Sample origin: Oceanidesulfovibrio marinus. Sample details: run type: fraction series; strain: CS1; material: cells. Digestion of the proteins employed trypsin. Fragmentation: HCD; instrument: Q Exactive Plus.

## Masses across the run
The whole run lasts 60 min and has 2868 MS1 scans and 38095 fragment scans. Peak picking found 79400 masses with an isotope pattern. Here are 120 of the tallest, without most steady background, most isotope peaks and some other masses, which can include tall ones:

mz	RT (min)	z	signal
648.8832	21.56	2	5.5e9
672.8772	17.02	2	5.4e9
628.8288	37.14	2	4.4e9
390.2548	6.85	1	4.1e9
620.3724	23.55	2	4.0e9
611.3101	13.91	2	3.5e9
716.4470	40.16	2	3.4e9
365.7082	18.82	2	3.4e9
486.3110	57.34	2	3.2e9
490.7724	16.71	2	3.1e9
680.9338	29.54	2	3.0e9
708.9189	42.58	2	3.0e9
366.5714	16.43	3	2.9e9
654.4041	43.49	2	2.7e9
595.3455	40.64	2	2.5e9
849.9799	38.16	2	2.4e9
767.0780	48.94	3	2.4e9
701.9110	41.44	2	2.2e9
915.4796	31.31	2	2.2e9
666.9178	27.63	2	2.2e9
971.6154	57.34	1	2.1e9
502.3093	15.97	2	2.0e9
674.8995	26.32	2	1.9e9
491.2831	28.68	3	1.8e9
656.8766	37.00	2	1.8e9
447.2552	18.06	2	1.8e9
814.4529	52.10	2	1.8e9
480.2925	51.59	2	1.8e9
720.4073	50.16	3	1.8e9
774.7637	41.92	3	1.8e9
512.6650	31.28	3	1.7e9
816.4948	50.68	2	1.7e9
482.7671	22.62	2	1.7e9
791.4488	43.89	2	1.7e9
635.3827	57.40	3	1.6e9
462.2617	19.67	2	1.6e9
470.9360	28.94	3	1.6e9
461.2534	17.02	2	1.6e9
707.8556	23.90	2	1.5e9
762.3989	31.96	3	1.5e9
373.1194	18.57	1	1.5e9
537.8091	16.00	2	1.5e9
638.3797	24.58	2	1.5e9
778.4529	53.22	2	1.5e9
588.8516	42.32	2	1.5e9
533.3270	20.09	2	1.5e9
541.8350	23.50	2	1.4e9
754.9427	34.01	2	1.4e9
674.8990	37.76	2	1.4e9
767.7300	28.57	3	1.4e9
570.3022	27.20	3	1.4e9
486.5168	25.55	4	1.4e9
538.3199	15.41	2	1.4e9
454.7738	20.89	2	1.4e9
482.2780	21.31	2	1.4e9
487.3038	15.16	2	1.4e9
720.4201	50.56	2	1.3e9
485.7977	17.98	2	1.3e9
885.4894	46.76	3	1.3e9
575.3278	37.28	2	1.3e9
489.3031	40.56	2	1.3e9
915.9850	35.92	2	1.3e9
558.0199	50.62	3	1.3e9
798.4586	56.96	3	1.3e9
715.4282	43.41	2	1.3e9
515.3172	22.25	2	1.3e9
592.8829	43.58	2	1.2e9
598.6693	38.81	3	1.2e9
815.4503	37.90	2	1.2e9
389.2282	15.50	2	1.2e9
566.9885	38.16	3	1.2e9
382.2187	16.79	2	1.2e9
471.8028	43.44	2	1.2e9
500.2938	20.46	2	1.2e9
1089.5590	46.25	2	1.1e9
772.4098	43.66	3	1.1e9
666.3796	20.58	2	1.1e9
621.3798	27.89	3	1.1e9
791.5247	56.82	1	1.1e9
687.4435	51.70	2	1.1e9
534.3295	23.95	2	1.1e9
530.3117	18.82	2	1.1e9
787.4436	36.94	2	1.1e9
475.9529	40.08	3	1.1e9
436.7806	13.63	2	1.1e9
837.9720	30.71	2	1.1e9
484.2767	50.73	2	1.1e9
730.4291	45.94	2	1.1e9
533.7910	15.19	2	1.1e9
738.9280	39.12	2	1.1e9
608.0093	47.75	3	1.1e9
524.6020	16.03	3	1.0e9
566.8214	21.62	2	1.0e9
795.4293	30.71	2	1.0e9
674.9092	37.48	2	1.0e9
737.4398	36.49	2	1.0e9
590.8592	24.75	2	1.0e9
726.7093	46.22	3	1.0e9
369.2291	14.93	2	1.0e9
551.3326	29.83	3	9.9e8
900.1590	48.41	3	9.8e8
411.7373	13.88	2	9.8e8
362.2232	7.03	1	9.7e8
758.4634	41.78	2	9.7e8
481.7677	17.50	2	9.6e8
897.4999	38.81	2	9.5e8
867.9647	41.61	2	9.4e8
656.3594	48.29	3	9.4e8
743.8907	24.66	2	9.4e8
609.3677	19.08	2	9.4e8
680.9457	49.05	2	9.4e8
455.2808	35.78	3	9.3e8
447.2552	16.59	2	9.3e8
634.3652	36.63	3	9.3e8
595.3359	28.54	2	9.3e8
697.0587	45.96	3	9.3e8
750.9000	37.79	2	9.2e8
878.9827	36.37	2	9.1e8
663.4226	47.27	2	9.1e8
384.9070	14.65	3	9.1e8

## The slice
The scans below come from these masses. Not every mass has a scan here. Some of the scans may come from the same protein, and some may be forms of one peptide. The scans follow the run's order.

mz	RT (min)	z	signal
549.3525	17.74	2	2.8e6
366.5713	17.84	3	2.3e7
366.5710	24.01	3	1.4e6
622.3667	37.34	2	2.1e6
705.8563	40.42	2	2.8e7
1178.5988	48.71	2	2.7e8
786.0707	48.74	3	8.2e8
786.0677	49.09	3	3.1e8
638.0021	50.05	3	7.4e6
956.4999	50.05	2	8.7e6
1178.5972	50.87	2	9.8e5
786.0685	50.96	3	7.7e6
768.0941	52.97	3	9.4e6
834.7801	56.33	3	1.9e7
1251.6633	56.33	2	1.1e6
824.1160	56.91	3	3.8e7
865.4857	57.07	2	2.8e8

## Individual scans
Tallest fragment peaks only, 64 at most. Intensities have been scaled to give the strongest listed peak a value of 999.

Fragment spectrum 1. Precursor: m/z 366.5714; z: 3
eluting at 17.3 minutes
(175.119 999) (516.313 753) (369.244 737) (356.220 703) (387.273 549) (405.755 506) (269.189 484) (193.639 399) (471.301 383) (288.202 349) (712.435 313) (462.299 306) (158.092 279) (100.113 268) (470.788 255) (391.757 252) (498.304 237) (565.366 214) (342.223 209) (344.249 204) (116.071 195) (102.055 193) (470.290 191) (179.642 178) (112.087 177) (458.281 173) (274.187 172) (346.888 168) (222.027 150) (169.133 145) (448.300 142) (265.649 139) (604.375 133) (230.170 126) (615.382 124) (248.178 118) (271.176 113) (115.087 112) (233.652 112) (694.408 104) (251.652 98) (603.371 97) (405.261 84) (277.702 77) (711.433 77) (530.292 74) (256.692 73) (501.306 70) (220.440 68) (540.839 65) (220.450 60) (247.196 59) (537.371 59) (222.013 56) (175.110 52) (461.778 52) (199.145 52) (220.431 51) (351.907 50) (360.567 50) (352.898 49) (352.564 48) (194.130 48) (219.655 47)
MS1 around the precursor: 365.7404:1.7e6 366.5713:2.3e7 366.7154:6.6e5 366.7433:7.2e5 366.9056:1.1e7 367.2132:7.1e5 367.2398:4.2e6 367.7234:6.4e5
Likeliest peptide: (+229.16)-RPVEVLR (prob. 0.99)
From: Periplasmic [NiFe] hydrogenase large subunit (DQK91_07035, A0A6P1ZIP9)
Labelled peaks:
(175.119 999)[y1] (516.313 753)[y4] (369.244 737)[none] (356.220 703)[b4++] (387.273 549)[y3] (405.755 506)[b5++] (269.189 484)[none] (193.639 399)[b1++] (471.301 383)[none] (288.202 349)[y2] (712.435 313)[y6] (462.299 306)[b6++] (158.092 279)[y1-NH3] (100.113 268)[none] (470.788 255)[none] (391.757 252)[none] (498.304 237)[y4-H2O] (565.366 214)[b3-NH3] (342.223 209)[none] (344.249 204)[none] (116.071 195)[none] (102.055 193)[imm E] (470.290 191)[none] (179.642 178)[none] (112.087 177)[imm R-NH3] (458.281 173)[none] (274.187 172)[none] (346.888 168)[none] (222.027 150)[none] (169.133 145)[none] (448.300 142)[none] (265.649 139)[none] (604.375 133)[none] (230.170 126)[cleaved tag] (615.382 124)[y5] (248.178 118)[none] (271.176 113)[y2-NH3] (115.087 112)[none] (233.652 112)[b2-NH3++] (694.408 104)[b4-NH3] (251.652 98)[none] (603.371 97)[none] (405.261 84)[none] (277.702 77)[none] (711.433 77)[b4] (530.292 74)[none] (256.692 73)[none] (501.306 70)[none] (220.440 68)[none] (540.839 65)[none] (220.450 60)[none] (247.196 59)[none] (537.371 59)[none] (222.013 56)[none] (175.110 52)[none] (461.778 52)[none] (199.145 52)[none] (220.431 51)[none] (351.907 50)[none] (360.567 50)[parent-H2O+++] (352.898 49)[none] (352.564 48)[none] (194.130 48)[none] (219.655 47)[none]

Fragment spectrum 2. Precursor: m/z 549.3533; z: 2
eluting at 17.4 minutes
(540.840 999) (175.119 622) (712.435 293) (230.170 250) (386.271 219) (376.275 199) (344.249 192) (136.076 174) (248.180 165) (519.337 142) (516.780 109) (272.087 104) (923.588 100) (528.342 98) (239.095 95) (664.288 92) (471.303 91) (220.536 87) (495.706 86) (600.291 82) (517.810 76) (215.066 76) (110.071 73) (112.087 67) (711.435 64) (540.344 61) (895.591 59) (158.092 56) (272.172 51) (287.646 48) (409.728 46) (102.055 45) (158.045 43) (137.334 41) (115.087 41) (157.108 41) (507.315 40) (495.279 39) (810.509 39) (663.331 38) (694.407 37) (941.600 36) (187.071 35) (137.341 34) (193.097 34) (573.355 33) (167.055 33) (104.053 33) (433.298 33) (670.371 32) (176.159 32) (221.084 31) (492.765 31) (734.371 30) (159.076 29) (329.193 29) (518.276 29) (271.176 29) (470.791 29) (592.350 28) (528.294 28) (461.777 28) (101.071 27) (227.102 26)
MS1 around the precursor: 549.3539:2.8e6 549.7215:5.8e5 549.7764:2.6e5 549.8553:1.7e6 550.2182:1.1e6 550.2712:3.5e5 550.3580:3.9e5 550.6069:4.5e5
The same neutral mass as scan 1, in a different charge state and at about the same time. The peaks in common include scan 1's b4, y1 and y6.
Likeliest peptide: (+229.16)-RPVEVLR (prob. 0.80)
From: Periplasmic [NiFe] hydrogenase large subunit (DQK91_07035, A0A6P1ZIP9), if the peptide is right
Labelled peaks:
(540.840 999)[parent-NH3++] (175.119 622)[y1] (712.435 293)[y6] (230.170 250)[cleaved tag] (386.271 219)[b1] (376.275 199)[none] (344.249 192)[none] (136.076 174)[none] (248.180 165)[none] (519.337 142)[none] (516.780 109)[none] (272.087 104)[none] (923.588 100)[b6] (528.342 98)[none] (239.095 95)[none] (664.288 92)[none] (471.303 91)[none] (220.536 87)[none] (495.706 86)[none] (600.291 82)[none] (517.810 76)[none] (215.066 76)[none] (110.071 73)[none] (112.087 67)[imm R-NH3] (711.435 64)[b4] (540.344 61)[parent-H2O++] (895.591 59)[a6] (158.092 56)[y1-NH3] (272.172 51)[none] (287.646 48)[none] (409.728 46)[none] (102.055 45)[imm E] (158.045 43)[none] (137.334 41)[none] (115.087 41)[none] (157.108 41)[y1-H2O] (507.315 40)[none] (495.279 39)[none] (810.509 39)[b5] (663.331 38)[none] (694.407 37)[b4-NH3] (941.600 36)[none] (187.071 35)[none] (137.341 34)[none] (193.097 34)[none] (573.355 33)[none] (167.055 33)[none] (104.053 33)[none] (433.298 33)[none] (670.371 32)[none] (176.159 32)[none] (221.084 31)[none] (492.765 31)[none] (734.371 30)[none] (159.076 29)[none] (329.193 29)[none] (518.276 29)[none] (271.176 29)[y2-NH3] (470.791 29)[none] (592.350 28)[none] (528.294 28)[none] (461.777 28)[none] (101.071 27)[none] (227.102 26)[none]

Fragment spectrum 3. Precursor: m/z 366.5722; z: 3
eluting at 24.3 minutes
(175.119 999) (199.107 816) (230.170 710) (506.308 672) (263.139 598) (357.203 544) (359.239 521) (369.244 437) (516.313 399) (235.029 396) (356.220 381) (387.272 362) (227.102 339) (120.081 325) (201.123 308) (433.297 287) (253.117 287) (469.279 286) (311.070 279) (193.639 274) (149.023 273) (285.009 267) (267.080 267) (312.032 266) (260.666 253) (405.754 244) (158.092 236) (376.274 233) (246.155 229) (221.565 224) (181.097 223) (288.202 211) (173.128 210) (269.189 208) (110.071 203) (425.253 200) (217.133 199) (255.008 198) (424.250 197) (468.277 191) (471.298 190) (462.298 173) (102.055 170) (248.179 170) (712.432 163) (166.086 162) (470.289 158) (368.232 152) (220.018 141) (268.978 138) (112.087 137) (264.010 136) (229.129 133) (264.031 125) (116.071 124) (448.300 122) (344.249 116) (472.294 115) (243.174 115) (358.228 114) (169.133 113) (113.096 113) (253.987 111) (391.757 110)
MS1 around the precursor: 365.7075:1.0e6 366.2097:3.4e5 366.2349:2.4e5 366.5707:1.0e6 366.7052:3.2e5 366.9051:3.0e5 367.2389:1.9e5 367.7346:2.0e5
Same precursor as scan 1, but 7 min later. Shared peaks include that scan's b4++, b5++, b6++, y1, y2, y3, y4 and y6.
Likeliest peptide: (+229.16)-RPVEVLR (prob. 0.99)
From: Periplasmic [NiFe] hydrogenase large subunit (DQK91_07035, A0A6P1ZIP9)
Labelled peaks:
(175.119 999)[y1] (199.107 816)[none] (230.170 710)[cleaved tag] (506.308 672)[none] (263.139 598)[none] (357.203 544)[none] (359.239 521)[none] (369.244 437)[none] (516.313 399)[y4] (235.029 396)[none] (356.220 381)[b4++] (387.272 362)[y3] (227.102 339)[none] (120.081 325)[none] (201.123 308)[none] (433.297 287)[none] (253.117 287)[none] (469.279 286)[none] (311.070 279)[none] (193.639 274)[b1++] (149.023 273)[none] (285.009 267)[none] (267.080 267)[none] (312.032 266)[none] (260.666 253)[none] (405.754 244)[b5++] (158.092 236)[y1-NH3] (376.274 233)[none] (246.155 229)[none] (221.565 224)[none] (181.097 223)[none] (288.202 211)[y2] (173.128 210)[none] (269.189 208)[none] (110.071 203)[none] (425.253 200)[none] (217.133 199)[none] (255.008 198)[none] (424.250 197)[none] (468.277 191)[none] (471.298 190)[none] (462.298 173)[b6++] (102.055 170)[imm E] (248.179 170)[none] (712.432 163)[y6] (166.086 162)[none] (470.289 158)[none] (368.232 152)[none] (220.018 141)[none] (268.978 138)[none] (112.087 137)[imm R-NH3] (264.010 136)[none] (229.129 133)[none] (264.031 125)[none] (116.071 124)[none] (448.300 122)[none] (344.249 116)[none] (472.294 115)[none] (243.174 115)[none] (358.228 114)[none] (169.133 113)[none] (113.096 113)[none] (253.987 111)[none] (391.757 110)[none]

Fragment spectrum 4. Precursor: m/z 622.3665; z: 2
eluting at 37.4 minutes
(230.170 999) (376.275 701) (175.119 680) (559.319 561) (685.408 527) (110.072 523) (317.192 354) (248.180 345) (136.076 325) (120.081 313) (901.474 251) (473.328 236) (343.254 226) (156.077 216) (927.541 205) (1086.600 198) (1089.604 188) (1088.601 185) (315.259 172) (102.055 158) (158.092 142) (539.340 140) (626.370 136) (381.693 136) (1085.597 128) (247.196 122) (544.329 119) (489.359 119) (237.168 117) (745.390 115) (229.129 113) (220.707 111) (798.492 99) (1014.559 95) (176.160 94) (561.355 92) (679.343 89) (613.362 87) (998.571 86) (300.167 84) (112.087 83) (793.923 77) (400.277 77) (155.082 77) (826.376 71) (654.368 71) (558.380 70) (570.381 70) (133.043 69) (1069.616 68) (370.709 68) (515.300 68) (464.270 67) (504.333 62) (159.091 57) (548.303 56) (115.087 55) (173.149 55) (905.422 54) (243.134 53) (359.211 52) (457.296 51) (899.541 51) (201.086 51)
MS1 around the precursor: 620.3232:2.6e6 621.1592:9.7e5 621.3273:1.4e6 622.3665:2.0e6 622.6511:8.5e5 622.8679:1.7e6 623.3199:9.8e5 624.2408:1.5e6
Likeliest peptide: (+229.16)-LGGLDLEAAR (prob. 0.99)
From: ABC transporter ATP-binding protein (E8L03_18090, A0ABX6NJ93)
Labelled peaks:
(230.170 999)[cleaved tag] (376.275 701)[none] (175.119 680)[y1] (559.319 561)[y5] (685.408 527)[b5] (110.072 523)[none] (317.192 354)[y3] (248.180 345)[none] (136.076 325)[none] (120.081 313)[none] (901.474 251)[y9] (473.328 236)[none] (343.254 226)[b1] (156.077 216)[none] (927.541 205)[b7] (1086.600 198)[none] (1089.604 188)[none] (1088.601 185)[none] (315.259 172)[a1] (102.055 158)[imm E] (158.092 142)[y1-NH3] (539.340 140)[none] (626.370 136)[none] (381.693 136)[none] (1085.597 128)[none] (247.196 122)[none] (544.329 119)[none] (489.359 119)[none] (237.168 117)[none] (745.390 115)[none] (229.129 113)[y2-NH3] (220.707 111)[none] (798.492 99)[b6] (1014.559 95)[none] (176.160 94)[none] (561.355 92)[none] (679.343 89)[none] (613.362 87)[parent-H2O++] (998.571 86)[b8] (300.167 84)[y3-NH3] (112.087 83)[imm R-NH3] (793.923 77)[none] (400.277 77)[b2] (155.082 77)[none] (826.376 71)[none] (654.368 71)[none] (558.380 70)[none] (570.381 70)[b4] (133.043 69)[none] (1069.616 68)[b9] (370.709 68)[none] (515.300 68)[none] (464.270 67)[none] (504.333 62)[none] (159.091 57)[none] (548.303 56)[none] (115.087 55)[none] (173.149 55)[none] (905.422 54)[none] (243.134 53)[none] (359.211 52)[none] (457.296 51)[b3] (899.541 51)[a7] (201.086 51)[none]

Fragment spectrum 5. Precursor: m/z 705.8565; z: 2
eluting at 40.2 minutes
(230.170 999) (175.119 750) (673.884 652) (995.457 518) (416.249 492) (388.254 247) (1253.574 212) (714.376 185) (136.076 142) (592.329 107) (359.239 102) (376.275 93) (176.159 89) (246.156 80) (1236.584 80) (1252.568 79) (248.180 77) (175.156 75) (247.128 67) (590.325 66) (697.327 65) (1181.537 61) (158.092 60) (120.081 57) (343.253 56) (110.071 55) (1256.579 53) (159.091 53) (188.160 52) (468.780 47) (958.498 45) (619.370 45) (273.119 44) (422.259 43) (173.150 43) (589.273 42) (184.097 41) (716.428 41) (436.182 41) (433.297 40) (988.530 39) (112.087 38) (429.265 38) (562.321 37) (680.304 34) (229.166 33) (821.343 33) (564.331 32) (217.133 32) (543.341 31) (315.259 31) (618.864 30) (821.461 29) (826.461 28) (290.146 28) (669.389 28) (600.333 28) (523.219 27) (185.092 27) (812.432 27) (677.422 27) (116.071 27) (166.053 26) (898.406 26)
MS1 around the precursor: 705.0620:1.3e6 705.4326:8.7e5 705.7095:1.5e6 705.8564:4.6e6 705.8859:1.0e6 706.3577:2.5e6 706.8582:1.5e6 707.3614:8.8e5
Likeliest peptide: (+229.16)-WPSNPFYDR (prob. 0.99)
From: Uncharacterized protein (E8L03_05335, A0ABX6NDR9)
Labelled peaks:
(230.170 999)[cleaved tag] (175.119 750)[y1] (673.884 652)[none] (995.457 518)[y8] (416.249 492)[b1] (388.254 247)[a1] (1253.574 212)[none] (714.376 185)[b4] (136.076 142)[imm Y] (592.329 107)[none] (359.239 102)[none] (376.275 93)[none] (176.159 89)[none] (246.156 80)[none] (1236.584 80)[b8] (1252.568 79)[none] (248.180 77)[none] (175.156 75)[none] (247.128 67)[none] (590.325 66)[none] (697.327 65)[y5] (1181.537 61)[none] (158.092 60)[y1-NH3] (120.081 57)[imm F] (343.253 56)[none] (110.071 55)[none] (1256.579 53)[none] (159.091 53)[imm W] (188.160 52)[none] (468.780 47)[none] (958.498 45)[b6] (619.370 45)[none] (273.119 44)[y2-NH3] (422.259 43)[none] (173.150 43)[none] (589.273 42)[none] (184.097 41)[none] (716.428 41)[none] (436.182 41)[y3-NH3] (433.297 40)[none] (988.530 39)[none] (112.087 38)[imm R-NH3] (429.265 38)[none] (562.321 37)[none] (680.304 34)[y5-NH3] (229.166 33)[none] (821.343 33)[none] (564.331 32)[none] (217.133 32)[none] (543.341 31)[none] (315.259 31)[none] (618.864 30)[none] (821.461 29)[none] (826.461 28)[none] (290.146 28)[y2] (669.389 28)[none] (600.333 28)[b3] (523.219 27)[internal-PFYD] (185.092 27)[internal-PS] (812.432 27)[none] (677.422 27)[none] (116.071 27)[none] (166.053 26)[none] (898.406 26)[y7]

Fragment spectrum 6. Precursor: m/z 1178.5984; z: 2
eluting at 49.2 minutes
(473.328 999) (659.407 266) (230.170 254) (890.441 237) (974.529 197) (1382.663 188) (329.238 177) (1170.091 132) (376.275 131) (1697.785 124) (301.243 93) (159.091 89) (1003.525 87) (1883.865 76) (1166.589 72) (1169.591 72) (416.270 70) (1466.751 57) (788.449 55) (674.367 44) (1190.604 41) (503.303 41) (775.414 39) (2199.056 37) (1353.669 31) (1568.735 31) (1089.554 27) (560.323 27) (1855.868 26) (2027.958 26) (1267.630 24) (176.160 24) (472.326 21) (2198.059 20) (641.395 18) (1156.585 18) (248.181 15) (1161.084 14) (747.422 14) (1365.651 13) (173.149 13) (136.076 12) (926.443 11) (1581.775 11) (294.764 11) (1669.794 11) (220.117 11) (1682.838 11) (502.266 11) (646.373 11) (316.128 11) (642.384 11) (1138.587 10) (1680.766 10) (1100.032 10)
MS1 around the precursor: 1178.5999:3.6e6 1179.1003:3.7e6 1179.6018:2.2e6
Likeliest peptide: (+229.16)-VSSGNTDLYTDWEWPK(+229.16) (prob. 0.99)
From: Periplasmic [NiFe] hydrogenase large subunit (DQK91_07035, A0A6P1ZIP9)
Labelled peaks:
(473.328 999)[y2] (659.407 266)[y3] (230.170 254)[cleaved tag] (890.441 237)[b7] (974.529 197)[y5] (1382.663 188)[b11] (329.238 177)[b1] (1170.091 132)[parent-NH3++] (376.275 131)[y1] (1697.785 124)[b13] (301.243 93)[a1] (159.091 89)[imm W] (1003.525 87)[b8] (1883.865 76)[b14] (1166.589 72)[b9] (1169.591 72)[parent-H2O++] (416.270 70)[b2] (1466.751 57)[y9] (788.449 55)[y4] (674.367 44)[b5] (1190.604 41)[y7] (503.303 41)[b3] (775.414 39)[b6] (2199.056 37)[none] (1353.669 31)[y8] (1568.735 31)[b12] (1089.554 27)[y6] (560.323 27)[b4] (1855.868 26)[a14] (2027.958 26)[y15] (1267.630 24)[b10] (176.160 24)[none] (472.326 21)[none] (2198.059 20)[none] (641.395 18)[y3-H2O] (1156.585 18)[none] (248.181 15)[none] (1161.084 14)[none] (747.422 14)[a6] (1365.651 13)[none] (173.149 13)[none] (136.076 12)[imm Y] (926.443 11)[none] (1581.775 11)[y10] (294.764 11)[none] (1669.794 11)[a13] (220.117 11)[none] (1682.838 11)[y11] (502.266 11)[none] (646.373 11)[a5] (316.128 11)[internal-WE] (642.384 11)[y3-NH3] (1138.587 10)[a9] (1680.766 10)[b13-NH3] (1100.032 10)[none]

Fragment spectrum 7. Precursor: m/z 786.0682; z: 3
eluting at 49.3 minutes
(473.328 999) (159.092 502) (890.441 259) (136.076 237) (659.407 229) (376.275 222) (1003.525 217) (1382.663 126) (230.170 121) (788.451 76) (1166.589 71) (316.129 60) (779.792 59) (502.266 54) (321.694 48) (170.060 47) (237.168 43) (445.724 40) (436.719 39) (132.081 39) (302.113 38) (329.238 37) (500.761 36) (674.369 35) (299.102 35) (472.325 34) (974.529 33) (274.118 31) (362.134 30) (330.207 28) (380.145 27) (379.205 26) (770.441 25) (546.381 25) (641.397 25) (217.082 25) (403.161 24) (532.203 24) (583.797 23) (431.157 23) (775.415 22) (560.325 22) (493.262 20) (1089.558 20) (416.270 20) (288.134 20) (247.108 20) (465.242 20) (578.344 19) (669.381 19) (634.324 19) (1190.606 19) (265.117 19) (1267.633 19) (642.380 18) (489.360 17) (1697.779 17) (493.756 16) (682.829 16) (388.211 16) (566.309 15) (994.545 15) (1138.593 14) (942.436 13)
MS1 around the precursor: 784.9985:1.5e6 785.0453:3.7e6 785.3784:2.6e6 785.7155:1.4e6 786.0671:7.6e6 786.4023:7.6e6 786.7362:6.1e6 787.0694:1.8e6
Same neutral mass as scan 6, in a different charge state and at about the same time. Recurring here: scan 6's b13, y1, y2, y3, y4, y5, y6 and y7.
Likeliest peptide: (+229.16)-VSSGNTDLYTDWEWPK(+229.16) (prob. 0.99)
From: Periplasmic [NiFe] hydrogenase large subunit (DQK91_07035, A0A6P1ZIP9)
Labelled peaks:
(473.328 999)[y2] (159.092 502)[imm W] (890.441 259)[b7] (136.076 237)[imm Y] (659.407 229)[y3] (376.275 222)[y1] (1003.525 217)[b8] (1382.663 126)[b11] (230.170 121)[cleaved tag] (788.451 76)[y4] (1166.589 71)[b9] (316.129 60)[internal-WE] (779.792 59)[none] (502.266 54)[none] (321.694 48)[y3-NH3++] (170.060 47)[none] (237.168 43)[y2++] (445.724 40)[none] (436.719 39)[none] (132.081 39)[none] (302.113 38)[internal-DW] (329.238 37)[b1] (500.761 36)[none] (674.369 35)[b5] (299.102 35)[none] (472.325 34)[none] (974.529 33)[y5] (274.118 31)[internal-DW-CO] (362.134 30)[internal-YTD-H2O] (330.207 28)[y3++] (380.145 27)[internal-YTD] (379.205 26)[none] (770.441 25)[y4-H2O] (546.381 25)[none] (641.397 25)[y3-H2O] (217.082 25)[internal-TD] (403.161 24)[internal-TDW] (532.203 24)[internal-TDWE] (583.797 23)[none] (431.157 23)[internal-DWE] (775.415 22)[b6] (560.325 22)[b4] (493.262 20)[none] (1089.558 20)[y6] (416.270 20)[b2] (288.134 20)[internal-WE-CO] (247.108 20)[internal-YT-H2O] (465.242 20)[none] (578.344 19)[none] (669.381 19)[none] (634.324 19)[none] (1190.606 19)[y7] (265.117 19)[internal-YT] (1267.633 19)[b10] (642.380 18)[y3-NH3] (489.360 17)[none] (1697.779 17)[b13] (493.756 16)[none] (682.829 16)[none] (388.211 16)[none] (566.309 15)[none] (994.545 15)[none] (1138.593 14)[a9] (942.436 13)[none]

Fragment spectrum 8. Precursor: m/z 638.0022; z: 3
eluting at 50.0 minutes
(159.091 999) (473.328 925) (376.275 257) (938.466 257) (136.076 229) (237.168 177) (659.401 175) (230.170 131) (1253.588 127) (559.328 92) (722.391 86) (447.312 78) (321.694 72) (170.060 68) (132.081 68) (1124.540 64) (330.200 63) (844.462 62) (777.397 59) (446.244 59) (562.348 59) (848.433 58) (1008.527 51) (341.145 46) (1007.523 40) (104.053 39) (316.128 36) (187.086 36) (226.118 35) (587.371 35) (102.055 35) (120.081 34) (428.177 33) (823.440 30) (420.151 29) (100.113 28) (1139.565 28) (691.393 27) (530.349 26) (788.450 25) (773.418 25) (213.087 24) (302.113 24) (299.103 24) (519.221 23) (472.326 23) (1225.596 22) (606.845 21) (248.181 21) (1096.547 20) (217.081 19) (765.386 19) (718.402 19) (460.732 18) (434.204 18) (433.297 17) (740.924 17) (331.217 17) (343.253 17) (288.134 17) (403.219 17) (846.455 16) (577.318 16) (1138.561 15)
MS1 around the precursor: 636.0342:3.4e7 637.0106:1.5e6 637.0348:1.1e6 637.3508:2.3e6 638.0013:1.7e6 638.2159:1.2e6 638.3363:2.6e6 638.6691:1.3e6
Against scan 6, the neutral mass is about 444.20 Da lighter. The peaks in common include scan 6's y1, y2, y3 and y4. Shifted by that mass: that scan's b6 to 331.22 (b1 here), b7 to 446.24 (b2 here), b8 to 559.33 (b3 here), b9 to 722.39 (b4 here), b10 to 823.44 (b5 here).
Likeliest peptide: (+229.16)-TDLYTDWEWPK(+229.16) (prob. 0.99)
From: Periplasmic [NiFe] hydrogenase large subunit (DQK91_07035, A0A6P1ZIP9)
Labelled peaks:
(159.091 999)[imm W] (473.328 925)[y2] (376.275 257)[y1] (938.466 257)[b6] (136.076 229)[imm Y] (237.168 177)[y2++] (659.401 175)[y3] (230.170 131)[cleaved tag] (1253.588 127)[b8] (559.328 92)[b3] (722.391 86)[b4] (447.312 78)[none] (321.694 72)[y3-NH3++] (170.060 68)[none] (132.081 68)[none] (1124.540 64)[b7] (330.200 63)[none] (844.462 62)[none] (777.397 59)[none] (446.244 59)[b2] (562.348 59)[none] (848.433 58)[none] (1008.527 51)[none] (341.145 46)[none] (1007.523 40)[none] (104.053 39)[none] (316.128 36)[internal-WE] (187.086 36)[none] (226.118 35)[none] (587.371 35)[none] (102.055 35)[imm E] (120.081 34)[none] (428.177 33)[none] (823.440 30)[b5] (420.151 29)[none] (100.113 28)[none] (1139.565 28)[none] (691.393 27)[none] (530.349 26)[none] (788.450 25)[y4] (773.418 25)[none] (213.087 24)[none] (302.113 24)[internal-DW] (299.103 24)[none] (519.221 23)[none] (472.326 23)[none] (1225.596 22)[a8] (606.845 21)[none] (248.181 21)[none] (1096.547 20)[a7] (217.081 19)[internal-TD] (765.386 19)[none] (718.402 19)[none] (460.732 18)[none] (434.204 18)[none] (433.297 17)[none] (740.924 17)[none] (331.217 17)[b1] (343.253 17)[none] (288.134 17)[internal-WE-CO] (403.219 17)[none] (846.455 16)[none] (577.318 16)[none] (1138.561 15)[none]

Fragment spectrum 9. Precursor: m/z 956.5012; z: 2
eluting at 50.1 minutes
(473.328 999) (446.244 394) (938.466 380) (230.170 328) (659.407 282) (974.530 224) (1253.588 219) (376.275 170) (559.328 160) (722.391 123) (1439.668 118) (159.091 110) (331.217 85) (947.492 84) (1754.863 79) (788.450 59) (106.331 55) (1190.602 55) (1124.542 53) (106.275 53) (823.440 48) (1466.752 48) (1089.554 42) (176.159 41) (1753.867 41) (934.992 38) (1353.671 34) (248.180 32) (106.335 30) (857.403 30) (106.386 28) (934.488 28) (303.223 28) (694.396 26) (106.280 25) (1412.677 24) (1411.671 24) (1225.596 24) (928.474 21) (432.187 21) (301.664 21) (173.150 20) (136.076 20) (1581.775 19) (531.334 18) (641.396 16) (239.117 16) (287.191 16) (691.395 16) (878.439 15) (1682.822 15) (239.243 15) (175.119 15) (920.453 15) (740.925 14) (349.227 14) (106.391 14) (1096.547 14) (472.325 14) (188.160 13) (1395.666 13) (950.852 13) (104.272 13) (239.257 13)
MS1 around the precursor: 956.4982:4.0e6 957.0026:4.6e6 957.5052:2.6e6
The same neutral mass as scan 8, at another charge and at about the same time. The peaks in common include scan 8's b5, b6, b7, b8, y1, y2, y3 and y4.
Likeliest peptide: (+229.16)-TDLYTDWEWPK(+229.16) (prob. 0.99)
From: Periplasmic [NiFe] hydrogenase large subunit (DQK91_07035, A0A6P1ZIP9)
Labelled peaks:
(473.328 999)[y2] (446.244 394)[b2] (938.466 380)[b6] (230.170 328)[cleaved tag] (659.407 282)[y3] (974.530 224)[y5] (1253.588 219)[b8] (376.275 170)[y1] (559.328 160)[b3] (722.391 123)[b4] (1439.668 118)[b9] (159.091 110)[imm W] (331.217 85)[b1] (947.492 84)[parent-H2O++] (1754.863 79)[none] (788.450 59)[y4] (106.331 55)[none] (1190.602 55)[y7] (1124.542 53)[b7] (106.275 53)[none] (823.440 48)[b5] (1466.752 48)[y9] (1089.554 42)[y6] (176.159 41)[none] (1753.867 41)[none] (934.992 38)[none] (1353.671 34)[y8] (248.180 32)[none] (106.335 30)[none] (857.403 30)[none] (106.386 28)[none] (934.488 28)[none] (303.223 28)[a1] (694.396 26)[a4] (106.280 25)[none] (1412.677 24)[a9 iso1] (1411.671 24)[a9] (1225.596 24)[a8] (928.474 21)[none] (432.187 21)[none] (301.664 21)[none] (173.150 20)[none] (136.076 20)[imm Y] (1581.775 19)[y10] (531.334 18)[a3] (641.396 16)[y3-H2O] (239.117 16)[none] (287.191 16)[none] (691.395 16)[none] (878.439 15)[none] (1682.822 15)[none] (239.243 15)[none] (175.119 15)[none] (920.453 15)[b6-H2O] (740.925 14)[none] (349.227 14)[none] (106.391 14)[none] (1096.547 14)[a7] (472.325 14)[none] (188.160 13)[none] (1395.666 13)[none] (950.852 13)[none] (104.272 13)[none] (239.257 13)[none]

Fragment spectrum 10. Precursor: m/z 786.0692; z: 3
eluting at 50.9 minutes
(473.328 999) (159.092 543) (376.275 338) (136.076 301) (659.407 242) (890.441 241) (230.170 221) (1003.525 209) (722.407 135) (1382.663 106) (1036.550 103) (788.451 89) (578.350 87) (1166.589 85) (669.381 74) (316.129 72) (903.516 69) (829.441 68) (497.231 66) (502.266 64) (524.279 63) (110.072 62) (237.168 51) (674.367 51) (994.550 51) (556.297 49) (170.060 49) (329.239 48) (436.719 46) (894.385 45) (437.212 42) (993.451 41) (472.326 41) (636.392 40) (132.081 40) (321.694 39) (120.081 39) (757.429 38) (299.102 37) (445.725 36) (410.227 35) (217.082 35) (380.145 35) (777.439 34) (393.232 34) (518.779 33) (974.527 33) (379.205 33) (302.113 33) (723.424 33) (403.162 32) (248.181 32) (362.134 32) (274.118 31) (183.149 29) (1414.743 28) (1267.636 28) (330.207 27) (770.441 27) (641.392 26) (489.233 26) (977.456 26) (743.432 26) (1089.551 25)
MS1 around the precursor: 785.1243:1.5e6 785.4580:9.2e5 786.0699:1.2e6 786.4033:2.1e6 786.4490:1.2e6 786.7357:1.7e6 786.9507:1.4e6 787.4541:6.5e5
Same precursor as scan 7, but 2 min later. Recurring here: scan 7's y1, y2, y2++, y3, y3++, y4, y5 and y6.
Likeliest peptide: (+229.16)-VSSGNTDLYTDWEWPK(+229.16) (prob. 0.99)
From: Periplasmic [NiFe] hydrogenase large subunit (DQK91_07035, A0A6P1ZIP9)
Labelled peaks:
(473.328 999)[y2] (159.092 543)[imm W] (376.275 338)[y1] (136.076 301)[imm Y] (659.407 242)[y3] (890.441 241)[b7] (230.170 221)[cleaved tag] (1003.525 209)[b8] (722.407 135)[none] (1382.663 106)[b11] (1036.550 103)[none] (788.451 89)[y4] (578.350 87)[none] (1166.589 85)[b9] (669.381 74)[none] (316.129 72)[internal-WE] (903.516 69)[none] (829.441 68)[none] (497.231 66)[none] (502.266 64)[none] (524.279 63)[none] (110.072 62)[none] (237.168 51)[y2++] (674.367 51)[b5] (994.550 51)[none] (556.297 49)[none] (170.060 49)[none] (329.239 48)[b1] (436.719 46)[none] (894.385 45)[none] (437.212 42)[none] (993.451 41)[none] (472.326 41)[none] (636.392 40)[none] (132.081 40)[none] (321.694 39)[y3-NH3++] (120.081 39)[none] (757.429 38)[none] (299.102 37)[none] (445.725 36)[none] (410.227 35)[none] (217.082 35)[internal-TD] (380.145 35)[internal-YTD] (777.439 34)[none] (393.232 34)[none] (518.779 33)[none] (974.527 33)[y5] (379.205 33)[none] (302.113 33)[internal-DW] (723.424 33)[none] (403.162 32)[internal-TDW] (248.181 32)[none] (362.134 32)[internal-YTD-H2O] (274.118 31)[internal-DW-CO] (183.149 29)[none] (1414.743 28)[none] (1267.636 28)[b10] (330.207 27)[y3++] (770.441 27)[y4-H2O] (641.392 26)[y3-H2O] (489.233 26)[none] (977.456 26)[none] (743.432 26)[none] (1089.551 25)[y6]

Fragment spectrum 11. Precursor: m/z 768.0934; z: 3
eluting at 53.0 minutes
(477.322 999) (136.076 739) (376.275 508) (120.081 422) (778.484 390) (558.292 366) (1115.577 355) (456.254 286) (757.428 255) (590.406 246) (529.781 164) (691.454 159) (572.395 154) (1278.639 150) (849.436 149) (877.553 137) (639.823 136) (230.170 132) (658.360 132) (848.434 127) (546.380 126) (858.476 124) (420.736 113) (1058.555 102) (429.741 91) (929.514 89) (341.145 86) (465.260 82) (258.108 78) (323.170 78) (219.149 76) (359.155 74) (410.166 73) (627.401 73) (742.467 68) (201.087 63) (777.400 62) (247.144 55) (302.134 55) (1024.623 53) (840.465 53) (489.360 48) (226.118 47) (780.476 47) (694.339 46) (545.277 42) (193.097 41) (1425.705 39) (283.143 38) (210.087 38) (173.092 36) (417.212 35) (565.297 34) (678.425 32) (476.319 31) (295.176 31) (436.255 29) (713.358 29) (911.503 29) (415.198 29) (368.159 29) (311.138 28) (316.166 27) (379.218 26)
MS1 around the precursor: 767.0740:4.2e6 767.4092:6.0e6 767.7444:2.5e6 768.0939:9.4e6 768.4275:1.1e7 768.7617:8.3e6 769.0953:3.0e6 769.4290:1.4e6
Likeliest peptide: (+229.16)-GEEIVTAEGYFVSTITK(+229.16) (prob. 0.99)
From: Uncharacterized protein (E8L03_05335, A0ABX6NDR9)
Labelled peaks:
(477.322 999)[y2] (136.076 739)[imm Y] (376.275 508)[y1] (120.081 422)[imm F] (778.484 390)[y5] (558.292 366)[none] (1115.577 355)[b9] (456.254 286)[none] (757.428 255)[b5] (590.406 246)[y3] (529.781 164)[none] (691.454 159)[y4] (572.395 154)[y3-H2O] (1278.639 150)[b10] (849.436 149)[none] (877.553 137)[y6] (639.823 136)[none] (230.170 132)[cleaved tag] (658.360 132)[b4] (848.434 127)[none] (546.380 126)[none] (858.476 124)[b6] (420.736 113)[none] (1058.555 102)[b8] (429.741 91)[none] (929.514 89)[b7] (341.145 86)[none] (465.260 82)[none] (258.108 78)[internal-AEG] (323.170 78)[none] (219.149 76)[internal-FV-CO] (359.155 74)[internal-TAEG] (410.166 73)[none] (627.401 73)[none] (742.467 68)[none] (201.087 63)[internal-AE] (777.400 62)[none] (247.144 55)[internal-FV] (302.134 55)[internal-TAE] (1024.623 53)[y7] (840.465 53)[b6-H2O] (489.360 48)[none] (226.118 47)[none] (780.476 47)[none] (694.339 46)[none] (545.277 42)[b3] (193.097 41)[none] (1425.705 39)[b11] (283.143 38)[internal-YF-CO] (210.087 38)[none] (173.092 36)[internal-TA] (417.212 35)[none] (565.297 34)[none] (678.425 32)[none] (476.319 31)[none] (295.176 31)[none] (436.255 29)[none] (713.358 29)[none] (911.503 29)[b7-H2O] (415.198 29)[none] (368.159 29)[internal-GYF] (311.138 28)[internal-YF] (316.166 27)[none] (379.218 26)[none]

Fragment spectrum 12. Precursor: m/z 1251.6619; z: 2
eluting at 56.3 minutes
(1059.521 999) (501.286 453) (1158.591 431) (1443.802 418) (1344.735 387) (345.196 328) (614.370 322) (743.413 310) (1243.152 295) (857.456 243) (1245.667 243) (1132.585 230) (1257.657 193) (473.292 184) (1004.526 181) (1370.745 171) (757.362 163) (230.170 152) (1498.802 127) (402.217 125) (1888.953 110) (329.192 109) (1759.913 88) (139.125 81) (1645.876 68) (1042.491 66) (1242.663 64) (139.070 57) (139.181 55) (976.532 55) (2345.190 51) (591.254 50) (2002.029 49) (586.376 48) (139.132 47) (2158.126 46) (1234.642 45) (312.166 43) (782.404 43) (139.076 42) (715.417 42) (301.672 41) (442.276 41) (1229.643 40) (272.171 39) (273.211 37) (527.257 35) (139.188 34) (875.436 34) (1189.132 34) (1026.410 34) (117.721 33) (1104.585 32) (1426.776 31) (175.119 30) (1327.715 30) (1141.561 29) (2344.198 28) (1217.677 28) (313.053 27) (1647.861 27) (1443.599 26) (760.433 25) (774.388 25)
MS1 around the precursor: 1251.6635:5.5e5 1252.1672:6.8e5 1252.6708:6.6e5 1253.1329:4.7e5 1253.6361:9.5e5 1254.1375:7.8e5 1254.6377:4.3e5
Likeliest peptide: (+229.16)-DGVIENFQLVVPSTW(+31.99)NLGPR (prob. 0.90)
From: Periplasmic [NiFe] hydrogenase large subunit (DQK91_07035, A0A6P1ZIP9)
Labelled peaks:
(1059.521 999)[y9] (501.286 453)[b3] (1158.591 431)[y10] (1443.802 418)[b11] (1344.735 387)[b10] (345.196 328)[b1] (614.370 322)[b4] (743.413 310)[b5] (1243.152 295)[parent-NH3++] (857.456 243)[b6] (1245.667 243)[b9] (1132.585 230)[b8] (1257.657 193)[y11] (473.292 184)[a3] (1004.526 181)[b7] (1370.745 171)[y12] (757.362 163)[y6-NH3] (230.170 152)[cleaved tag] (1498.802 127)[y13] (402.217 125)[b2] (1888.953 110)[y16] (329.192 109)[y3] (1759.913 88)[y15] (139.125 81)[none] (1645.876 68)[y14] (1042.491 66)[y9-NH3] (1242.663 64)[parent-H2O++] (139.070 57)[none] (139.181 55)[none] (976.532 55)[a7] (2345.190 51)[none] (591.254 50)[none] (2002.029 49)[y17] (586.376 48)[a4] (139.132 47)[none] (2158.126 46)[y19] (1234.642 45)[none] (312.166 43)[y3-NH3] (782.404 43)[none] (139.076 42)[none] (715.417 42)[a5] (301.672 41)[none] (442.276 41)[y4] (1229.643 40)[none] (272.171 39)[y2] (273.211 37)[none] (527.257 35)[none] (139.188 34)[none] (875.436 34)[y7] (1189.132 34)[none] (1026.410 34)[none] (117.721 33)[none] (1104.585 32)[a8] (1426.776 31)[b11-NH3] (175.119 30)[y1] (1327.715 30)[b10-NH3] (1141.561 29)[y10-NH3] (2344.198 28)[none] (1217.677 28)[a9] (313.053 27)[none] (1647.861 27)[none] (1443.599 26)[none] (760.433 25)[none] (774.388 25)[y6]

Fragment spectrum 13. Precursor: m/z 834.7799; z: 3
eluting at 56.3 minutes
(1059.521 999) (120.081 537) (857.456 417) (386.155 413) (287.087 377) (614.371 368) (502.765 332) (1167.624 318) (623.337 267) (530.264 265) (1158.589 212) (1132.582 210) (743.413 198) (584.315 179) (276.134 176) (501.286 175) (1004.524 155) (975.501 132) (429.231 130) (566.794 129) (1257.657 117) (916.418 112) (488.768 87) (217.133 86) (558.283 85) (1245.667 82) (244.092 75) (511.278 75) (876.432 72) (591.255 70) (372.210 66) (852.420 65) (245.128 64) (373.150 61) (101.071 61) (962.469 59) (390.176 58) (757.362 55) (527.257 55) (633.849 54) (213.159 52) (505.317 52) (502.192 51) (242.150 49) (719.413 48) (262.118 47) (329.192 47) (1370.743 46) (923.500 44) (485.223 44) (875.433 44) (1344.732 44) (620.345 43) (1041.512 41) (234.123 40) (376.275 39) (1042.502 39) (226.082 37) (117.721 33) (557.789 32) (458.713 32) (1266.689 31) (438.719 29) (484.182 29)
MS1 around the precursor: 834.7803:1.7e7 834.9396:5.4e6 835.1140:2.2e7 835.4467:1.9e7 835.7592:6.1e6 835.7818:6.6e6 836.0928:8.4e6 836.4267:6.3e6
The same neutral mass as scan 12, at another charge and at about the same time. Recurring here: scan 12's b9, b10, y3, y7, y9, y10, y11 and y12.
Likeliest peptide: (+229.16)-DGVIENFQLVVPSTW(+31.99)NLGPR (prob. 0.85)
From: Periplasmic [NiFe] hydrogenase large subunit (DQK91_07035, A0A6P1ZIP9)
Labelled peaks:
(1059.521 999)[y9] (120.081 537)[imm F] (857.456 417)[b6] (386.155 413)[none] (287.087 377)[none] (614.371 368)[b4] (502.765 332)[none] (1167.624 318)[none] (623.337 267)[none] (530.264 265)[y9++] (1158.589 212)[y10] (1132.582 210)[b8] (743.413 198)[b5] (584.315 179)[none] (276.134 176)[internal-FQ] (501.286 175)[b3] (1004.524 155)[b7] (975.501 132)[none] (429.231 130)[none] (566.794 129)[none] (1257.657 117)[y11] (916.418 112)[none] (488.768 87)[none] (217.133 86)[none] (558.283 85)[none] (1245.667 82)[b9] (244.092 75)[internal-EN] (511.278 75)[none] (876.432 72)[none] (591.255 70)[none] (372.210 66)[none] (852.420 65)[none] (245.128 64)[none] (373.150 61)[none] (101.071 61)[imm Q] (962.469 59)[y8] (390.176 58)[internal-NFQ] (757.362 55)[y6-NH3] (527.257 55)[none] (633.849 54)[none] (213.159 52)[internal-VI] (505.317 52)[none] (502.192 51)[none] (242.150 49)[internal-QL] (719.413 48)[none] (262.118 47)[internal-NF] (329.192 47)[y3] (1370.743 46)[y12] (923.500 44)[none] (485.223 44)[none] (875.433 44)[y7] (1344.732 44)[b10] (620.345 43)[none] (1041.512 41)[y9-H2O] (234.123 40)[internal-NF-CO] (376.275 39)[none] (1042.502 39)[y9-NH3] (226.082 37)[internal-EN-H2O] (117.721 33)[none] (557.789 32)[none] (458.713 32)[none] (1266.689 31)[none] (438.719 29)[none] (484.182 29)[none]

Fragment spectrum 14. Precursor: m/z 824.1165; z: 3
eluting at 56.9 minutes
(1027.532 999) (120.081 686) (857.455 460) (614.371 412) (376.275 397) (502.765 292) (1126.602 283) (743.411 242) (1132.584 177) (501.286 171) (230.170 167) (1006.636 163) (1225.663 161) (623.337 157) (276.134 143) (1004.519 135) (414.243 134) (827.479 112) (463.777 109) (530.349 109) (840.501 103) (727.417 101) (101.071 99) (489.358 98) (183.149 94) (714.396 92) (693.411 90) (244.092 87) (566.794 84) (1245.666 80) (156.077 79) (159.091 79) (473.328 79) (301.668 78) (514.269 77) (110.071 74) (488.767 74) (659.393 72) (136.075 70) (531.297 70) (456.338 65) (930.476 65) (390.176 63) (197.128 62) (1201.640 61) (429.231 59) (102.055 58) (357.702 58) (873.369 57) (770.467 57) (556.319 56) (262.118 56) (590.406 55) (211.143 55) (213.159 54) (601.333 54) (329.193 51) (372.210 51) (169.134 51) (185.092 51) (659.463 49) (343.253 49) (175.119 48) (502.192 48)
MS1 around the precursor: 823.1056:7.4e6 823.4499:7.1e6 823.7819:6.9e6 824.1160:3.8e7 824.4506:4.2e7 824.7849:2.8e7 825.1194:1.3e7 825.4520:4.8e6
Relative to scan 12, the neutral mass is about 31.98 Da lighter. Shared peaks include scan 12's b4, b5, b6, b7, b8, b9, y1 and y3. Moved by the same mass: that scan's y9 to 1027.53, y10 to 1126.60, y11 to 1225.66.
Likeliest peptide: (+229.16)-DGVIENFQLVVPSTWNLGPR (prob. 0.99)
From: Periplasmic [NiFe] hydrogenase large subunit (DQK91_07035, A0A6P1ZIP9)
Labelled peaks:
(1027.532 999)[y9] (120.081 686)[imm F] (857.455 460)[b6] (614.371 412)[b4] (376.275 397)[none] (502.765 292)[none] (1126.602 283)[y10] (743.411 242)[b5] (1132.584 177)[b8] (501.286 171)[b3] (230.170 167)[cleaved tag] (1006.636 163)[none] (1225.663 161)[y11] (623.337 157)[none] (276.134 143)[internal-FQ] (1004.519 135)[b7] (414.243 134)[none] (827.479 112)[none] (463.777 109)[none] (530.349 109)[none] (840.501 103)[none] (727.417 101)[none] (101.071 99)[imm Q] (489.358 98)[none] (183.149 94)[none] (714.396 92)[none] (693.411 90)[none] (244.092 87)[internal-EN] (566.794 84)[none] (1245.666 80)[b9] (156.077 79)[none] (159.091 79)[imm W] (473.328 79)[none] (301.668 78)[none] (514.269 77)[y9++] (110.071 74)[none] (488.767 74)[none] (659.393 72)[none] (136.075 70)[none] (531.297 70)[none] (456.338 65)[none] (930.476 65)[y8] (390.176 63)[internal-NFQ] (197.128 62)[internal-VP] (1201.640 61)[none] (429.231 59)[none] (102.055 58)[imm E] (357.702 58)[none] (873.369 57)[none] (770.467 57)[none] (556.319 56)[y5] (262.118 56)[internal-NF] (590.406 55)[none] (211.143 55)[none] (213.159 54)[internal-VI] (601.333 54)[none] (329.193 51)[y3] (372.210 51)[none] (169.134 51)[internal-VP-CO] (185.092 51)[internal-PS] (659.463 49)[none] (343.253 49)[none] (175.119 48)[y1] (502.192 48)[none]

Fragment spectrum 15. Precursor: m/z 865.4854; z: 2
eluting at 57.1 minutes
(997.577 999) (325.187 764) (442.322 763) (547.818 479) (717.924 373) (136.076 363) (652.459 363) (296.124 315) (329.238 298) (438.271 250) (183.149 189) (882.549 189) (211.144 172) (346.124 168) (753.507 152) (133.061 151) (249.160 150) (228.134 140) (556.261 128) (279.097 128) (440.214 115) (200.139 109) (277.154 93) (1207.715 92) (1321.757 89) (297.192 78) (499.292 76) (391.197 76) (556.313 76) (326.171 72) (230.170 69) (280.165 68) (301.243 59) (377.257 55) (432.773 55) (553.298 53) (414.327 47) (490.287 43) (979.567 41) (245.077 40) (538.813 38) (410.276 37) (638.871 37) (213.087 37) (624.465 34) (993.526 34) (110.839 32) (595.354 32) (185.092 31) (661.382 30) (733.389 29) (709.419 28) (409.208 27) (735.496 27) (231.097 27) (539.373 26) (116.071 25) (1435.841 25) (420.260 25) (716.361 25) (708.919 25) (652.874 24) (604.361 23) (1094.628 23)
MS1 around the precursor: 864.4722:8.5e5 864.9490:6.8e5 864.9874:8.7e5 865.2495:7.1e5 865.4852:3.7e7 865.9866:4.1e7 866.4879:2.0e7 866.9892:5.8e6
Likeliest peptide: (+229.16)-VIPITEDPLNLYN (prob. 0.99)
From: Uncharacterized protein (E8L03_05335, A0ABX6NDR9)
Labelled peaks:
(997.577 999)[b7] (325.187 764)[internal-PLN] (442.322 763)[b2] (547.818 479)[none] (717.924 373)[none] (136.076 363)[imm Y] (652.459 363)[b4] (296.124 315)[y2] (329.238 298)[b1] (438.271 250)[internal-PLNL] (183.149 189)[internal-IP-CO] (882.549 189)[b6] (211.144 172)[internal-IP] (346.124 168)[internal-TED] (753.507 152)[b5] (133.061 151)[y1] (249.160 150)[internal-LY-CO] (228.134 140)[internal-LN] (556.261 128)[internal-PITED] (279.097 128)[y2-NH3] (440.214 115)[internal-DPLN] (200.139 109)[internal-LN-CO] (277.154 93)[internal-LY] (1207.715 92)[b9] (1321.757 89)[b10] (297.192 78)[none] (499.292 76)[none] (391.197 76)[y3-H2O] (556.313 76)[none] (326.171 72)[internal-DPL] (230.170 69)[cleaved tag] (280.165 68)[none] (301.243 59)[a1] (377.257 55)[none] (432.773 55)[none] (553.298 53)[none] (414.327 47)[a2] (490.287 43)[none] (979.567 41)[b7-H2O] (245.077 40)[internal-ED] (538.813 38)[none] (410.276 37)[none] (638.871 37)[none] (213.087 37)[internal-DP] (624.465 34)[a4] (993.526 34)[none] (110.839 32)[none] (595.354 32)[none] (185.092 31)[internal-DP-CO] (661.382 30)[none] (733.389 29)[y6] (709.419 28)[none] (409.208 27)[y3] (735.496 27)[b5-H2O] (231.097 27)[internal-TE] (539.373 26)[b3] (116.071 25)[none] (1435.841 25)[none] (420.260 25)[none] (716.361 25)[y6-NH3] (708.919 25)[none] (652.874 24)[none] (604.361 23)[none] (1094.628 23)[b8]

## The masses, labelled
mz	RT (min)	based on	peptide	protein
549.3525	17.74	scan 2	(+229.16)-RPVEVLR (uncertain)	Periplasmic [NiFe] hydrogenase large subunit (A0A6P1ZIP9), if the peptide is right
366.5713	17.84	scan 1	(+229.16)-RPVEVLR	Periplasmic [NiFe] hydrogenase large subunit (A0A6P1ZIP9)
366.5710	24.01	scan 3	(+229.16)-RPVEVLR	Periplasmic [NiFe] hydrogenase large subunit (A0A6P1ZIP9)
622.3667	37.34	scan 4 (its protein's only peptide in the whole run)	(+229.16)-LGGLDLEAAR	ABC transporter ATP-binding protein (A0ABX6NJ93) (rests on one peptide)
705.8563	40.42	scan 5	(+229.16)-WPSNPFYDR	Uncharacterized protein (A0ABX6NDR9)
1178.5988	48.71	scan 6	(+229.16)-VSSGNTDLYTDWEWPK(+229.16)	Periplasmic [NiFe] hydrogenase large subunit (A0A6P1ZIP9)
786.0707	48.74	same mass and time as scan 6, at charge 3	(+229.16)-VSSGNTDLYTDWEWPK(+229.16)	Periplasmic [NiFe] hydrogenase large subunit (A0A6P1ZIP9)
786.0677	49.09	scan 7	(+229.16)-VSSGNTDLYTDWEWPK(+229.16)	Periplasmic [NiFe] hydrogenase large subunit (A0A6P1ZIP9)
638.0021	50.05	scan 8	(+229.16)-TDLYTDWEWPK(+229.16)	Periplasmic [NiFe] hydrogenase large subunit (A0A6P1ZIP9)
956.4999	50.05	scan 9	(+229.16)-TDLYTDWEWPK(+229.16)	Periplasmic [NiFe] hydrogenase large subunit (A0A6P1ZIP9)
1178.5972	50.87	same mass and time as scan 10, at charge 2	(+229.16)-VSSGNTDLYTDWEWPK(+229.16)	Periplasmic [NiFe] hydrogenase large subunit (A0A6P1ZIP9)
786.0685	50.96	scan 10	(+229.16)-VSSGNTDLYTDWEWPK(+229.16)	Periplasmic [NiFe] hydrogenase large subunit (A0A6P1ZIP9)
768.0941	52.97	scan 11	(+229.16)-GEEIVTAEGYFVSTITK(+229.16)	Uncharacterized protein (A0ABX6NDR9)
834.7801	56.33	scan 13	(+229.16)-DGVIENFQLVVPSTW(+31.99)NLGPR	Periplasmic [NiFe] hydrogenase large subunit (A0A6P1ZIP9)
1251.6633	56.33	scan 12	(+229.16)-DGVIENFQLVVPSTW(+31.99)NLGPR	Periplasmic [NiFe] hydrogenase large subunit (A0A6P1ZIP9)
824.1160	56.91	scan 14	(+229.16)-DGVIENFQLVVPSTWNLGPR	Periplasmic [NiFe] hydrogenase large subunit (A0A6P1ZIP9)
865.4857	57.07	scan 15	(+229.16)-VIPITEDPLNLYN	Uncharacterized protein (A0ABX6NDR9)

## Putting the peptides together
- Scans 1, 3, 6, 7, 8, 9, 10, 12, 13 and 14: 4 peptides of Periplasmic [NiFe] hydrogenase large subunit (DQK91_07035, A0A6P1ZIP9). These scans cover residues 439-454, 477-496 and 519-525 of its 554 residues. Scan 2 may belong here too.
- Scans 5, 11 and 15: 3 peptides of Uncharacterized protein (E8L03_05335, A0ABX6NDR9). These scans cover residues 73-81, 128-144 and 163-175 of its 175 residues.